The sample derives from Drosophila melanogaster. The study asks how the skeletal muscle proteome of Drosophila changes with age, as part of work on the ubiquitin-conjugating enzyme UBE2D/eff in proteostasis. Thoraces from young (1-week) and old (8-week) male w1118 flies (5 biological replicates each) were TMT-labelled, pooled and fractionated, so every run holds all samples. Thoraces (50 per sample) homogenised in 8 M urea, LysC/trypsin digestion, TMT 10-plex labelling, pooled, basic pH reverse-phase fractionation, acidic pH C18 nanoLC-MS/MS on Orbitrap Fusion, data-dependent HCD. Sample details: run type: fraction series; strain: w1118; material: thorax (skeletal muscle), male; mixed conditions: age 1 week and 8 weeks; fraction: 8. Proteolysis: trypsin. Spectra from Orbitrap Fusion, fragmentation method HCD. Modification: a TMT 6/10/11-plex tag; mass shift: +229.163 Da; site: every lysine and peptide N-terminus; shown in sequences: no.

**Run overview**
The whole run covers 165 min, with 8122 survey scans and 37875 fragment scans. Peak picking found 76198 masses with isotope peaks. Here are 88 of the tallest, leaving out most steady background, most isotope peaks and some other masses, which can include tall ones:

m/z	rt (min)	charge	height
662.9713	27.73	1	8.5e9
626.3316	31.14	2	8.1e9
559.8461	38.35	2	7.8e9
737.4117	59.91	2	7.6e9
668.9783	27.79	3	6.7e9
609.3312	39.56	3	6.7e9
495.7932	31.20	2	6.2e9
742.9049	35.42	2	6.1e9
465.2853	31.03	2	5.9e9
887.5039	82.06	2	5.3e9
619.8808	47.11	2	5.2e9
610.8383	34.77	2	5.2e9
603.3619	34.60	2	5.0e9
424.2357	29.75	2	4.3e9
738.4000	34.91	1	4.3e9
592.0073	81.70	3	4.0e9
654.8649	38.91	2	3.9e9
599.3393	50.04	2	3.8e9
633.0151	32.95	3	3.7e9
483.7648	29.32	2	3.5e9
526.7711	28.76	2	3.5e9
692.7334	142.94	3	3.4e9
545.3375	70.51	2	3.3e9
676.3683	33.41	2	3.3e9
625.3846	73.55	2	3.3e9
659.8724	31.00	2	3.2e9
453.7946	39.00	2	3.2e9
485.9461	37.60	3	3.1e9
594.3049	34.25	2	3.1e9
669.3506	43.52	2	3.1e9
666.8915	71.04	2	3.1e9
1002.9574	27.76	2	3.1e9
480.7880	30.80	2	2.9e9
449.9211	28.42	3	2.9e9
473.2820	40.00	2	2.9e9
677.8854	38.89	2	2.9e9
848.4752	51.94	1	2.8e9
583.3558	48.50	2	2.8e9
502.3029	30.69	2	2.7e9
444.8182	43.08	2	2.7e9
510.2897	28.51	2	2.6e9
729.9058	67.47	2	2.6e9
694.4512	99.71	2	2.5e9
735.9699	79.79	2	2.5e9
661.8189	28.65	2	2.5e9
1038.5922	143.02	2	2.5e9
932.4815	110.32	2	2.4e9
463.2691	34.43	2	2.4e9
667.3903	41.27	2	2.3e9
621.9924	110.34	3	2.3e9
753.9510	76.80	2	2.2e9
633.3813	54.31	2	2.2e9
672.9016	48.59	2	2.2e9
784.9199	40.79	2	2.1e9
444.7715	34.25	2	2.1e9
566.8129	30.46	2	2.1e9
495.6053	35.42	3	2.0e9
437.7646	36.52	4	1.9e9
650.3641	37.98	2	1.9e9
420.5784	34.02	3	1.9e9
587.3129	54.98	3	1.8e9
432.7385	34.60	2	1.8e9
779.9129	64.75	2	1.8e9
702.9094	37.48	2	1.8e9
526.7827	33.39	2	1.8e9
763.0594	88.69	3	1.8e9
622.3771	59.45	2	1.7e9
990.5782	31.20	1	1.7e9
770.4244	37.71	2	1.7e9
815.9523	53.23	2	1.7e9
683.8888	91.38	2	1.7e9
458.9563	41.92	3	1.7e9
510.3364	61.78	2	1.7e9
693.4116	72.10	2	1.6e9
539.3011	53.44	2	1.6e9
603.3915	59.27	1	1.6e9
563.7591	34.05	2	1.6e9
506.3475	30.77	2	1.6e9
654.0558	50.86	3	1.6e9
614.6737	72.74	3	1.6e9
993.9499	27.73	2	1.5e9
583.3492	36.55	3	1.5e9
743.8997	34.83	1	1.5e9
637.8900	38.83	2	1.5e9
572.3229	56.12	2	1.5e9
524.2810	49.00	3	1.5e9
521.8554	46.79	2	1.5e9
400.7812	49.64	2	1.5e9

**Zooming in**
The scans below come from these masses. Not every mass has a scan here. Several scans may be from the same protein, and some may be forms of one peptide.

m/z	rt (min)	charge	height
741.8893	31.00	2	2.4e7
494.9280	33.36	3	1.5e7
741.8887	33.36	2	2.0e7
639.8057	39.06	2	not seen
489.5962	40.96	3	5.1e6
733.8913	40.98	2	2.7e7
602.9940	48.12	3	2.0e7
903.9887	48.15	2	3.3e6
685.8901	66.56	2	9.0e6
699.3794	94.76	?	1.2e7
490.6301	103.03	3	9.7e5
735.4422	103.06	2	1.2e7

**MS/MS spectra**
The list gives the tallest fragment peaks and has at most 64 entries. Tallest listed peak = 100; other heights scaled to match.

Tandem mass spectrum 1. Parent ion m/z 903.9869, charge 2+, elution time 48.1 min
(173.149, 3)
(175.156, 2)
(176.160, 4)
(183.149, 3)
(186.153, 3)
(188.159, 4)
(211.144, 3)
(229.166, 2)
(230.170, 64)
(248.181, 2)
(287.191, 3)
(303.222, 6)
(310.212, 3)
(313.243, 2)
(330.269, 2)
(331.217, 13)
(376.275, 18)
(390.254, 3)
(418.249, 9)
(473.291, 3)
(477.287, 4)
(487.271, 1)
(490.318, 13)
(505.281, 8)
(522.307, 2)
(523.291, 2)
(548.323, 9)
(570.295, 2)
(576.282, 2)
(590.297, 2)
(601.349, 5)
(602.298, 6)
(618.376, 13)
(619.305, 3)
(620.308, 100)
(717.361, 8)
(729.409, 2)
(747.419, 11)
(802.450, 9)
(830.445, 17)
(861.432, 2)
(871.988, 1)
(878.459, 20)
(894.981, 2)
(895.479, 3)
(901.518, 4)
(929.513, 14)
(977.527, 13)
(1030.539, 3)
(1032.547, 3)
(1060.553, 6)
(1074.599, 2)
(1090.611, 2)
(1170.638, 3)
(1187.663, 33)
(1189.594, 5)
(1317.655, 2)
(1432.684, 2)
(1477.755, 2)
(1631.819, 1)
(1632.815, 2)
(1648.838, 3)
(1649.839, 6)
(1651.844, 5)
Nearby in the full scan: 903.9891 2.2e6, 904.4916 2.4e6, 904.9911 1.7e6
Candidate peptides: {"TSSDPIVMEQNK": 0.99}
Peak labels:
int(PI-28): 183.149
int(PI): 211.144
whole tag: 230.170
a1: 303.222
int(PIV): 310.212
b1: 331.217
y1: 376.275
a2: 390.254
b2: 418.249
y2-17: 473.291
a3: 477.287
b3-18: 487.271
y2: 490.318
b3: 505.281
int(PIVME): 570.295
y3-17: 601.349
b4-18: 602.298
y3: 618.376
b4: 620.308
b5: 717.361
y4-18: 729.409
y4: 747.419
a6: 802.450
b6: 830.445
y5-17: 861.432
y5: 878.459
precursor-18^2: 894.981
precursor-17^2: 895.479
a7: 901.518
b7: 929.513
y6: 977.527
b8: 1060.553
y7: 1090.611
y8-17: 1170.638
y8: 1187.663
b9: 1189.594
b10: 1317.655

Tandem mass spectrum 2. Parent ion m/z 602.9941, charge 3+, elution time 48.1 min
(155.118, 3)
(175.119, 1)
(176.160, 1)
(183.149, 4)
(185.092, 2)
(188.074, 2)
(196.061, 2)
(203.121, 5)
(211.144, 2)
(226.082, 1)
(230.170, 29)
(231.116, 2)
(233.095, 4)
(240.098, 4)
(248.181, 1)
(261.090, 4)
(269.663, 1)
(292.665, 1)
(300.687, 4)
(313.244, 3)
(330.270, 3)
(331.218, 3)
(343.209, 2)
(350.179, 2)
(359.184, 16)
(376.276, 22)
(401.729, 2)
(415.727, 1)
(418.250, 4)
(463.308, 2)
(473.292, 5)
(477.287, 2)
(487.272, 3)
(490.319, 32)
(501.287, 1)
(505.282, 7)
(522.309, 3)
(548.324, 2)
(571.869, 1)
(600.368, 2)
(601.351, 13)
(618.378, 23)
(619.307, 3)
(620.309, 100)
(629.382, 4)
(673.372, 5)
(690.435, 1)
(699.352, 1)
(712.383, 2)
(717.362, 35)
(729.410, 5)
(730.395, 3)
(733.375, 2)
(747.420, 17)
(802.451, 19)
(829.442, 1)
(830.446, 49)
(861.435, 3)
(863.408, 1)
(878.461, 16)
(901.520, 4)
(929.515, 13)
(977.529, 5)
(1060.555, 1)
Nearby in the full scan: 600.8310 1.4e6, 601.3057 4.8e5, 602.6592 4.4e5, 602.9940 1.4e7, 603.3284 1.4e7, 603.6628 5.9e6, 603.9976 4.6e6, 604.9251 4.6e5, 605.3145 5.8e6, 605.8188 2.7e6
Same neutral mass as scan 1, at another charge and at about the same time. Shared peaks include that scan's b7, b8, y1, y2, y3, y4, y5 and y6.
Candidate peptides: {"TSSDPIVMEQNK": 0.99}
Peak labels:
int(PI-28): 183.149
int(VM-28): 203.121
int(PI): 211.144
whole tag: 230.170
int(VM): 231.116
int(ME-28): 233.095
int(ME): 261.090
b1: 331.218
y1: 376.276
b2: 418.250
y2-17: 473.292
a3: 477.287
b3-18: 487.272
y2: 490.319
b3: 505.282
y3-18: 600.368
y3-17: 601.351
y3: 618.378
b4: 620.309
b5-18: 699.352
b5: 717.362
y4-18: 729.410
y4-17: 730.395
y4: 747.420
a6: 802.451
b6: 830.446
y5-17: 861.435
y5: 878.461
a7: 901.520
b7: 929.515
y6: 977.529
b8: 1060.555

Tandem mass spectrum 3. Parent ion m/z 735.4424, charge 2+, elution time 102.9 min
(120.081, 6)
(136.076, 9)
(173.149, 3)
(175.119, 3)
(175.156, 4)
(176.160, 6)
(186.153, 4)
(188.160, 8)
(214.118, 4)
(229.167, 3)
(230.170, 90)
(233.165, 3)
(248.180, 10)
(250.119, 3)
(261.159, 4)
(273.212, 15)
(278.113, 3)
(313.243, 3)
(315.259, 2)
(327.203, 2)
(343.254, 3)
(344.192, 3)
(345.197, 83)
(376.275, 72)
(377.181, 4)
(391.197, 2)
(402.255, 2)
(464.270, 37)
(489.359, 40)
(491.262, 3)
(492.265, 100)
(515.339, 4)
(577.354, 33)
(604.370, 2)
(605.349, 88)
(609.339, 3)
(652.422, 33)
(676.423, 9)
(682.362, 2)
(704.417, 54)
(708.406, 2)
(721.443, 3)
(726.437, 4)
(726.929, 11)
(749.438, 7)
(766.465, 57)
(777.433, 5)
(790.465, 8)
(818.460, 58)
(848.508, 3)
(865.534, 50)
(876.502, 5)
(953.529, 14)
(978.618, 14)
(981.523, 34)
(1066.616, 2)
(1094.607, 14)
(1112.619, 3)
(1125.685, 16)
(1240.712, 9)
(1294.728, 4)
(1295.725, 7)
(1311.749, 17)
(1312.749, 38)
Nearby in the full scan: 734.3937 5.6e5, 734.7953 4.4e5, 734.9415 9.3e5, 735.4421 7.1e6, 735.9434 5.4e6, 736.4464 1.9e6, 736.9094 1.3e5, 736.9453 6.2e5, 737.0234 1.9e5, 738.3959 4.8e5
Candidate peptides: {"DFIVNYLK": 0.99}
Peak labels:
imm(F): 120.081
imm(Y): 136.076
int(VN): 214.118
whole tag: 230.170
int(FI-28): 233.165
int(NY-28): 250.119
int(FI): 261.159
int(NY): 278.113
int(IVN): 327.203
b1: 345.197
y1: 376.275
int(VNY): 377.181
int(NYL): 391.197
a2: 464.270
y2: 489.359
b2: 492.265
a3: 577.354
b3: 605.349
y3: 652.422
a4: 676.423
b4: 704.417
precursor-18^2: 726.437
precursor-17^2: 726.929
y4-17: 749.438
y4: 766.465
a5: 790.465
b5: 818.460
y5-17: 848.508
y5: 865.534
a6: 953.529
y6: 978.618
b6: 981.523
a7: 1066.616
b7: 1094.607
y7: 1125.685

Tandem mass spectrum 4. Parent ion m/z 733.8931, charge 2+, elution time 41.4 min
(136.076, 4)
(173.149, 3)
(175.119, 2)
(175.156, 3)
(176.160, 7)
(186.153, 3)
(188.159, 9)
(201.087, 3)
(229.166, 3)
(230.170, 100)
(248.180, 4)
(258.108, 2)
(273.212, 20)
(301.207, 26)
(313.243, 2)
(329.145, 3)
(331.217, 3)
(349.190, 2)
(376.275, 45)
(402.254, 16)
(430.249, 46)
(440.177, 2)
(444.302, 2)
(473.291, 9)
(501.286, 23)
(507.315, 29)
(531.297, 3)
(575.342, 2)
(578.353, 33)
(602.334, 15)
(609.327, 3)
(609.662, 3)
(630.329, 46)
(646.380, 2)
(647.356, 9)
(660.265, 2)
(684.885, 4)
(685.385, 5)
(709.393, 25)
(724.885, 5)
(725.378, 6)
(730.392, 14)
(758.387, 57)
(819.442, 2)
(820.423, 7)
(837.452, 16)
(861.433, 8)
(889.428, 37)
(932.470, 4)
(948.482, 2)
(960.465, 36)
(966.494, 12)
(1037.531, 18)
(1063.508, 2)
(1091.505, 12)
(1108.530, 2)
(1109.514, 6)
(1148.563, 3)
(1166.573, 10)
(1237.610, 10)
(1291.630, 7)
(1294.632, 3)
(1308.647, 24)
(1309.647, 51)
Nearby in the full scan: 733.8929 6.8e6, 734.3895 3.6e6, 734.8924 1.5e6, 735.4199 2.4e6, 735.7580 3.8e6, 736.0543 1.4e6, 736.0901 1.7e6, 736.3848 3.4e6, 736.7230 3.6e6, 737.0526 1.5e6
Candidate peptides: {"AEAEQMAMK": 0.99}
Peak labels:
int(EA): 201.087
whole tag: 230.170
int(EQ): 258.108
a1: 273.212
b1: 301.207
int(AEQ): 329.145
y1: 376.275
a2: 402.254
b2: 430.249
a3: 473.291
b3: 501.286
y2: 507.315
y3: 578.353
a4: 602.334
b4: 630.329
y4: 709.393
precursor-18^2: 724.885
precursor-17^2: 725.378
a5: 730.392
b5: 758.387
y5-17: 820.423
y5: 837.452
a6: 861.433
b6: 889.428
a7: 932.470
y6-18: 948.482
b7: 960.465
y6: 966.494
y7: 1037.531
a8: 1063.508
b8: 1091.505
y8-18: 1148.563
y8: 1166.573

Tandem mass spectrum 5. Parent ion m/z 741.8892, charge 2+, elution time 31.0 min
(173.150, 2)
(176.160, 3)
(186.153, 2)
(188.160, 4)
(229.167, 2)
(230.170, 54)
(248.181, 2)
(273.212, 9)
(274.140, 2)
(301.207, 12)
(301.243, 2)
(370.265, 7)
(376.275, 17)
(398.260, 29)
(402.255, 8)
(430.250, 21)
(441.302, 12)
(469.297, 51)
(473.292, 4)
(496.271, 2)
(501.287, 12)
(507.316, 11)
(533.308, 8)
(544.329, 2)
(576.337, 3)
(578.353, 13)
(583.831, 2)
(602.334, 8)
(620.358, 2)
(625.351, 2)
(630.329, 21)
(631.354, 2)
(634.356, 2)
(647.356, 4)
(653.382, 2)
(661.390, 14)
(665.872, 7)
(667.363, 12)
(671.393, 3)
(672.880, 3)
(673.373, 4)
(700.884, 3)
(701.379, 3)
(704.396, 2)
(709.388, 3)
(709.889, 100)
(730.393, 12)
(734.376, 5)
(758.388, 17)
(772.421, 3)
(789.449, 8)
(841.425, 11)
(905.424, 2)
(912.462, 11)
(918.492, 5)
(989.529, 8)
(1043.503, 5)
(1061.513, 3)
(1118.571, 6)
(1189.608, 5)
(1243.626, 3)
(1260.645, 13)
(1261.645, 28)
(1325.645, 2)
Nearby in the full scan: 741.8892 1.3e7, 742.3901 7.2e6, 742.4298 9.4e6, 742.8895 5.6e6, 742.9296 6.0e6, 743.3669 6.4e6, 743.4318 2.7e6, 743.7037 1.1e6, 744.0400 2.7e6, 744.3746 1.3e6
Against scan 4, this peptide measures about 15.99 Da heavier. Shared peaks include that scan's b1, b2, b3, b4, b5, y1, y2 and y3. Moved by the same mass: scan 4's b6 to 905.424.
Candidate peptides: {"AEAEQM[Oxidation]AMK": 0.99}
Peak labels:
whole tag: 230.170
a1: 273.212
b1: 301.207
y1: 376.275
a2: 402.255
b2: 430.250
a3: 473.292
b3: 501.287
y2: 507.316
y3: 578.353
a4: 602.334
b4: 630.329
y4-64: 661.390
precursor-64^2: 709.889
a5: 730.393
b5: 758.388
y5-64: 789.449
b6-64: 841.425
b6: 905.424
b7-64: 912.462
y6-64: 918.492
y7-64: 989.529
b8-64: 1043.503
y8-64: 1118.571

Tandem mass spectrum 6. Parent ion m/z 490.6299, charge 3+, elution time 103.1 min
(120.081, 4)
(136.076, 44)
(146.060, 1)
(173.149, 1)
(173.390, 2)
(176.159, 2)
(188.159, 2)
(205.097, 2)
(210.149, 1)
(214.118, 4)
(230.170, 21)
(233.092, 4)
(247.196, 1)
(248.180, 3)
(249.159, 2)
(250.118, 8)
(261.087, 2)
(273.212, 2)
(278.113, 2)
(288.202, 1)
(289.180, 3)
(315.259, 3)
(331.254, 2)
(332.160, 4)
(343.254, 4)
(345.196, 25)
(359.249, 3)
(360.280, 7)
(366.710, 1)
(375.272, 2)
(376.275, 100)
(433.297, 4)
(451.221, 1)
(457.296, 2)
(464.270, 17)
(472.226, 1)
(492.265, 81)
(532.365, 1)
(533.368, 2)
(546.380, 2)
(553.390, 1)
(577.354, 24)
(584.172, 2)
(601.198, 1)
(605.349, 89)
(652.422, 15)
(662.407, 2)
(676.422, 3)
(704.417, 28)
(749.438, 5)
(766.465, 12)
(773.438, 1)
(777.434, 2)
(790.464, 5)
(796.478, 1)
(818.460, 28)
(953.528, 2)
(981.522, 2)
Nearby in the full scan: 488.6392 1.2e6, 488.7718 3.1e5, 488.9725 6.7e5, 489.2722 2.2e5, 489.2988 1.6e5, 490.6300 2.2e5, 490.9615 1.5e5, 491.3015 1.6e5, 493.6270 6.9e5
Same neutral mass as scan 3, in a different charge state and at about the same time. Shared peaks include that scan's b2, b3, b4, b5, b6, y1, y3 and y4.
Candidate peptides: {"DFIVNYLK": 0.99}
Peak labels:
imm(F): 120.081
imm(Y): 136.076
int(VN): 214.118
whole tag: 230.170
int(NY-28): 250.118
int(NY): 278.113
y5^3: 289.180
b1: 345.196
y1-17: 359.249
y1: 376.275
a2: 464.270
b2: 492.265
a3: 577.354
b3: 605.349
y3: 652.422
a4: 676.422
b4: 704.417
y4-17: 749.438
y4: 766.465
a5: 790.464
b5: 818.460
a6: 953.528
b6: 981.522

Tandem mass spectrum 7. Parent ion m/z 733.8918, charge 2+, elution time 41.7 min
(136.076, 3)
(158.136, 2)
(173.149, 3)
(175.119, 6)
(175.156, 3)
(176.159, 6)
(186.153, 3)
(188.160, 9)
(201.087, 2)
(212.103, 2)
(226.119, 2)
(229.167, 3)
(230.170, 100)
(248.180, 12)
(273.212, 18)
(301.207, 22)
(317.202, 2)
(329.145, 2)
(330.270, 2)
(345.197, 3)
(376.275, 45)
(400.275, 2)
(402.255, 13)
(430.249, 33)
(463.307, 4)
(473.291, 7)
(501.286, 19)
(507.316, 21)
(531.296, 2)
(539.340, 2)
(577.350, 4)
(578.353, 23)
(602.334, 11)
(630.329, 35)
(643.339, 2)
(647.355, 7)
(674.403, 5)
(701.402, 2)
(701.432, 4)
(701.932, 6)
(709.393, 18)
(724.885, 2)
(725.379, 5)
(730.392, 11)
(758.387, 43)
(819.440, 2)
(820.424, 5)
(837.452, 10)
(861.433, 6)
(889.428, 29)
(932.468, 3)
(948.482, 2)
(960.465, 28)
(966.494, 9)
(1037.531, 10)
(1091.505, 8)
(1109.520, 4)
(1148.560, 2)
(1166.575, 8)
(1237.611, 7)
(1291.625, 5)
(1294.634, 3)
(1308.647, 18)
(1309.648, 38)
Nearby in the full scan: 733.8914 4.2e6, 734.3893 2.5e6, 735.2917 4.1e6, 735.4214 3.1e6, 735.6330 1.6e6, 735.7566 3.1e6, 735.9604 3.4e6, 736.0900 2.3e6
The same precursor as scan 4 and at about the same time. Recurring here: that scan's y1, y2, y3, y4, y5, y6, y7 and y8.
Candidate peptides: {"AEAEQMAMK": 0.99}
Peak labels:
int(EA): 201.087
whole tag: 230.170
a1: 273.212
b1: 301.207
int(AEQ): 329.145
y1: 376.275
a2: 402.255
b2: 430.249
a3: 473.291
b3: 501.286
y2: 507.316
y3: 578.353
a4: 602.334
b4: 630.329
y4: 709.393
precursor-18^2: 724.885
precursor-17^2: 725.379
a5: 730.392
b5: 758.387
y5-17: 820.424
y5: 837.452
a6: 861.433
b6: 889.428
a7: 932.468
y6-18: 948.482
b7: 960.465
y6: 966.494
y7: 1037.531
b8: 1091.505
y8-18: 1148.560
y8: 1166.575

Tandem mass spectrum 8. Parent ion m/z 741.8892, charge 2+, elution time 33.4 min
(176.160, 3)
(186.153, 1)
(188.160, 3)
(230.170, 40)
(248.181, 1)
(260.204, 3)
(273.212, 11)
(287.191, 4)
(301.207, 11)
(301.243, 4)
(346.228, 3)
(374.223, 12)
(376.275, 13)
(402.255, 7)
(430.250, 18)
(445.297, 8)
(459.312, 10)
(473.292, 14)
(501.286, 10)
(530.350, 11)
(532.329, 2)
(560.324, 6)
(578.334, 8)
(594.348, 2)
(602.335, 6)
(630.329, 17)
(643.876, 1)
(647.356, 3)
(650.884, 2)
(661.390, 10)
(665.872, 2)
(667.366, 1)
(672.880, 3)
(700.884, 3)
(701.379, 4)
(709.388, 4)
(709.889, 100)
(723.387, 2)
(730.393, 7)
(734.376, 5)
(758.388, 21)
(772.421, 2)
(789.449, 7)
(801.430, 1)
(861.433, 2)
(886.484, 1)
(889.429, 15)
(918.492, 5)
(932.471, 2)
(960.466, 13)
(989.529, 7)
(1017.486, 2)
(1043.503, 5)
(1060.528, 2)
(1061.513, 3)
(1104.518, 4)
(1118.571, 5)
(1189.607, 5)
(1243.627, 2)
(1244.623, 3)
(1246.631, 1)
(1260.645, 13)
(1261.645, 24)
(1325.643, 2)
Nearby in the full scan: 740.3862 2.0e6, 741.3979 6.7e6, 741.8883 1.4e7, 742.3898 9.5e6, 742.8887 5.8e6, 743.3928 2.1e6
The same precursor as scan 5, but 2 min later. A modification may sit on another residue here, which would move the fragments between the two sites. Recurring here: that scan's b1, b2, b3, b4, b5 and y1.
Candidate peptides: {"AEAEQMAM[Oxidation]K": 0.99}
Peak labels:
whole tag: 230.170
a1: 273.212
b1: 301.207
y1: 376.275
a2: 402.255
b2: 430.250
y2-64: 459.312
a3: 473.292
b3: 501.286
y3-64: 530.350
y3: 594.348
a4: 602.335
b4: 630.329
y4-64: 661.390
precursor-64^2: 709.889
a5: 730.393
b5: 758.388
y5-64: 789.449
a6: 861.433
b6: 889.429
y6-64: 918.492
a7: 932.471
b7: 960.466
y7-64: 989.529
b8-64: 1043.503
y8-64: 1118.571

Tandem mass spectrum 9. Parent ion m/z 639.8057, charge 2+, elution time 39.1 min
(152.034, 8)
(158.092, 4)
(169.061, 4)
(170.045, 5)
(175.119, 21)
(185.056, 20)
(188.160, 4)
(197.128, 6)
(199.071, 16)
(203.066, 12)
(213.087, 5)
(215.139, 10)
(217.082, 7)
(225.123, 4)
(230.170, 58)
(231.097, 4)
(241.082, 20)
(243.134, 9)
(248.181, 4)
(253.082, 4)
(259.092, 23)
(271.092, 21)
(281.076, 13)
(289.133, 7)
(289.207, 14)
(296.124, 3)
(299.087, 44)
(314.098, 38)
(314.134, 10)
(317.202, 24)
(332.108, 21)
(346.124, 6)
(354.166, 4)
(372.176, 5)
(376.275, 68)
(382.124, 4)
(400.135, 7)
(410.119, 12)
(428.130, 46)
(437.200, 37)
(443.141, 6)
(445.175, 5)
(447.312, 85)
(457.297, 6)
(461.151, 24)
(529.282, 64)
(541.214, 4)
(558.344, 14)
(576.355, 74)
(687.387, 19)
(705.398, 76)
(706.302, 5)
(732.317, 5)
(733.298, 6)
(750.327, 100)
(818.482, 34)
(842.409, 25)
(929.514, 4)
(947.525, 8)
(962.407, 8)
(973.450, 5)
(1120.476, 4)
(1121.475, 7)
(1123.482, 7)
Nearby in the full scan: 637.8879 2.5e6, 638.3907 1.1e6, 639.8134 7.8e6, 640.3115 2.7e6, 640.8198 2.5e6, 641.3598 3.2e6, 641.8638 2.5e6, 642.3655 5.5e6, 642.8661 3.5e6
Candidate peptides: {"SPDPTDMMR": 0.98}
Peak labels:
y1-17: 158.092
y1: 175.119
whole tag: 230.170
y2-17: 289.133
a1: 289.207
int(DPT-18): 296.124
int(DPT): 314.134
b1: 317.202
y3: 437.200
int(PTDM): 445.175
b3: 529.282
y6-18: 732.317
y6-17: 733.298
y6: 750.327
b6: 842.409
y8: 962.407
b7: 973.450

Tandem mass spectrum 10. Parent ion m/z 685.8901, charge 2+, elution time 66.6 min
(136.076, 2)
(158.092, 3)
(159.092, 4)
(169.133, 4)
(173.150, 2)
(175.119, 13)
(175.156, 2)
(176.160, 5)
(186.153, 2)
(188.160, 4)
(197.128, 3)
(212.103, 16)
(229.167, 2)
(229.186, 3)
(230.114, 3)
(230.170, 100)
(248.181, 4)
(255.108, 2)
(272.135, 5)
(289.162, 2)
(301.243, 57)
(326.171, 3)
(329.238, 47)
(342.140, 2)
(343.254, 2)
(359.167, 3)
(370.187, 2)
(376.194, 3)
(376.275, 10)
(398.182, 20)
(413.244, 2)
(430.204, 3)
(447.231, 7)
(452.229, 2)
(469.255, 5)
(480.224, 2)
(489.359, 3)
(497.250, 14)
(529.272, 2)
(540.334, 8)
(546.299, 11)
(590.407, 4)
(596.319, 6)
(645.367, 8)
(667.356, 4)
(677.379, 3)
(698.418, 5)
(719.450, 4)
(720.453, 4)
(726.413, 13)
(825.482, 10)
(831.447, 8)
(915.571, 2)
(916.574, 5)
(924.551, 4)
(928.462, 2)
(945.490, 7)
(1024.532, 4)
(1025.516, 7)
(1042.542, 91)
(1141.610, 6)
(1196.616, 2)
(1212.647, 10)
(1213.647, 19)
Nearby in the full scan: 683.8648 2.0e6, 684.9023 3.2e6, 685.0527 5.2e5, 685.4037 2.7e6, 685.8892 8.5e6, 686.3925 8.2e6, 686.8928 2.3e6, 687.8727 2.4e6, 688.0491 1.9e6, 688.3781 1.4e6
Candidate peptides: {"VPNWVVASNR": 0.99}
Peak labels:
y1-17: 158.092
imm(W): 159.092
y1: 175.119
int(PN): 212.103
whole tag: 230.170
y2-17: 272.135
y2: 289.162
a1: 301.243
b1: 329.238
y3-17: 359.167
y3: 376.194
int(PNW): 398.182
y4-17: 430.204
y4: 447.231
int(PNWV): 497.250
y5-17: 529.272
b3: 540.334
y5: 546.299
int(PNWVV): 596.319
y6: 645.367
int(PNWVVA): 667.356
precursor-17^2: 677.379
a4: 698.418
b4: 726.413
b5: 825.482
y7: 831.447
b6: 924.551
y8-17: 928.462
y8: 945.490
y9-18: 1024.532
y9-17: 1025.516
y9: 1042.542

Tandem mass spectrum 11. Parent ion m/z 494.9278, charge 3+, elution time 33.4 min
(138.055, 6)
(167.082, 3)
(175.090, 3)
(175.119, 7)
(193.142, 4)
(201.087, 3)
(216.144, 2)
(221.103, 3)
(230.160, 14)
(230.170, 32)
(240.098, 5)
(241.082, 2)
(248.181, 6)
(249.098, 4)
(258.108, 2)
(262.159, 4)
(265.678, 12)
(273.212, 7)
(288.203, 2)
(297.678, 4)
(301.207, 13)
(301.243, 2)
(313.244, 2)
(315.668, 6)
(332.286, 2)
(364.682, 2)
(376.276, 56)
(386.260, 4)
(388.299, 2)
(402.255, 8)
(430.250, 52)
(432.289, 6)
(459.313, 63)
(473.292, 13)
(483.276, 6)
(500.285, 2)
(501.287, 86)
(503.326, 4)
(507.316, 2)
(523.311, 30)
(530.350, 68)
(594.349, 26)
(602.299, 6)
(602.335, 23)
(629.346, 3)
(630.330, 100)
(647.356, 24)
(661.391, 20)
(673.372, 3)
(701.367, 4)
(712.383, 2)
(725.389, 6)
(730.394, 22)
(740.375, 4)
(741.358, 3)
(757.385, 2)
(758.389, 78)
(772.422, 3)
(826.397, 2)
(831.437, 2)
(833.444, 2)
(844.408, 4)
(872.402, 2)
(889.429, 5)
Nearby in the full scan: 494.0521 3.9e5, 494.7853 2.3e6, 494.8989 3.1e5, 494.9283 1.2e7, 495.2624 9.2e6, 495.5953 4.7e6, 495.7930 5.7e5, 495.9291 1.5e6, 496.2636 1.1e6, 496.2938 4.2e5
The same neutral mass as scan 5, in a different charge state, but 2 min later. A modification may sit on another residue here, which would move the fragments between the two sites. Recurring here: scan 5's b1, b2, b3, b4, b5 and y1.
Candidate peptides: {"AEAEQMAM[Oxidation]K": 0.99}
Peak labels:
int(EA): 201.087
y2-64^2: 230.160
whole tag: 230.170
int(EQ-18): 240.098
int(EQ): 258.108
y2^2: 262.159
y3-64^2: 265.678
a1: 273.212
y3^2: 297.678
b1: 301.207
y1: 376.276
a2: 402.255
b2: 430.250
y2-64: 459.313
a3: 473.292
b3-18: 483.276
b3: 501.287
y2: 523.311
y3-64: 530.350
y3: 594.349
a4: 602.335
b4: 630.330
y4-64: 661.391
y4: 725.389
a5: 730.394
b5-18: 740.375
b5-17: 741.358
b5: 758.389
b6-17: 872.402
b6: 889.429

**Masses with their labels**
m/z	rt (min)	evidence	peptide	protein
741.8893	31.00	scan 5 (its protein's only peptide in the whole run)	AEAEQM[Oxidation]AMK	Flo1 (rests on one peptide)
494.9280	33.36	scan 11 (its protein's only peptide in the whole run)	AEAEQMAM[Oxidation]K	Flo1 (rests on one peptide)
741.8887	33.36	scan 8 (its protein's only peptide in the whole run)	AEAEQMAM[Oxidation]K	Flo1 (rests on one peptide)
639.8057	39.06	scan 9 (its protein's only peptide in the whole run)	SPDPTDMMR	aru (rests on one peptide)
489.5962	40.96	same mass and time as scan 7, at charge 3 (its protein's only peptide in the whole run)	AEAEQMAMK	Flo1 (rests on one peptide)
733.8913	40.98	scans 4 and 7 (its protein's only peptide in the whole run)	AEAEQMAMK	Flo1 (rests on one peptide)
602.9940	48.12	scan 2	TSSDPIVMEQNK	emb
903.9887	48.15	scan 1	TSSDPIVMEQNK	emb
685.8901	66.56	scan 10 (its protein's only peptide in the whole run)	VPNWVVASNR	Uncharacterized protein, isoform A (A1Z759) (rests on one peptide)
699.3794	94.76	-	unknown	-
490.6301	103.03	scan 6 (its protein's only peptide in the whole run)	DFIVNYLK	RE24176p (Q8IMF4) (rests on one peptide)
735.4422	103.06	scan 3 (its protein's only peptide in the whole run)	DFIVNYLK	RE24176p (Q8IMF4) (rests on one peptide)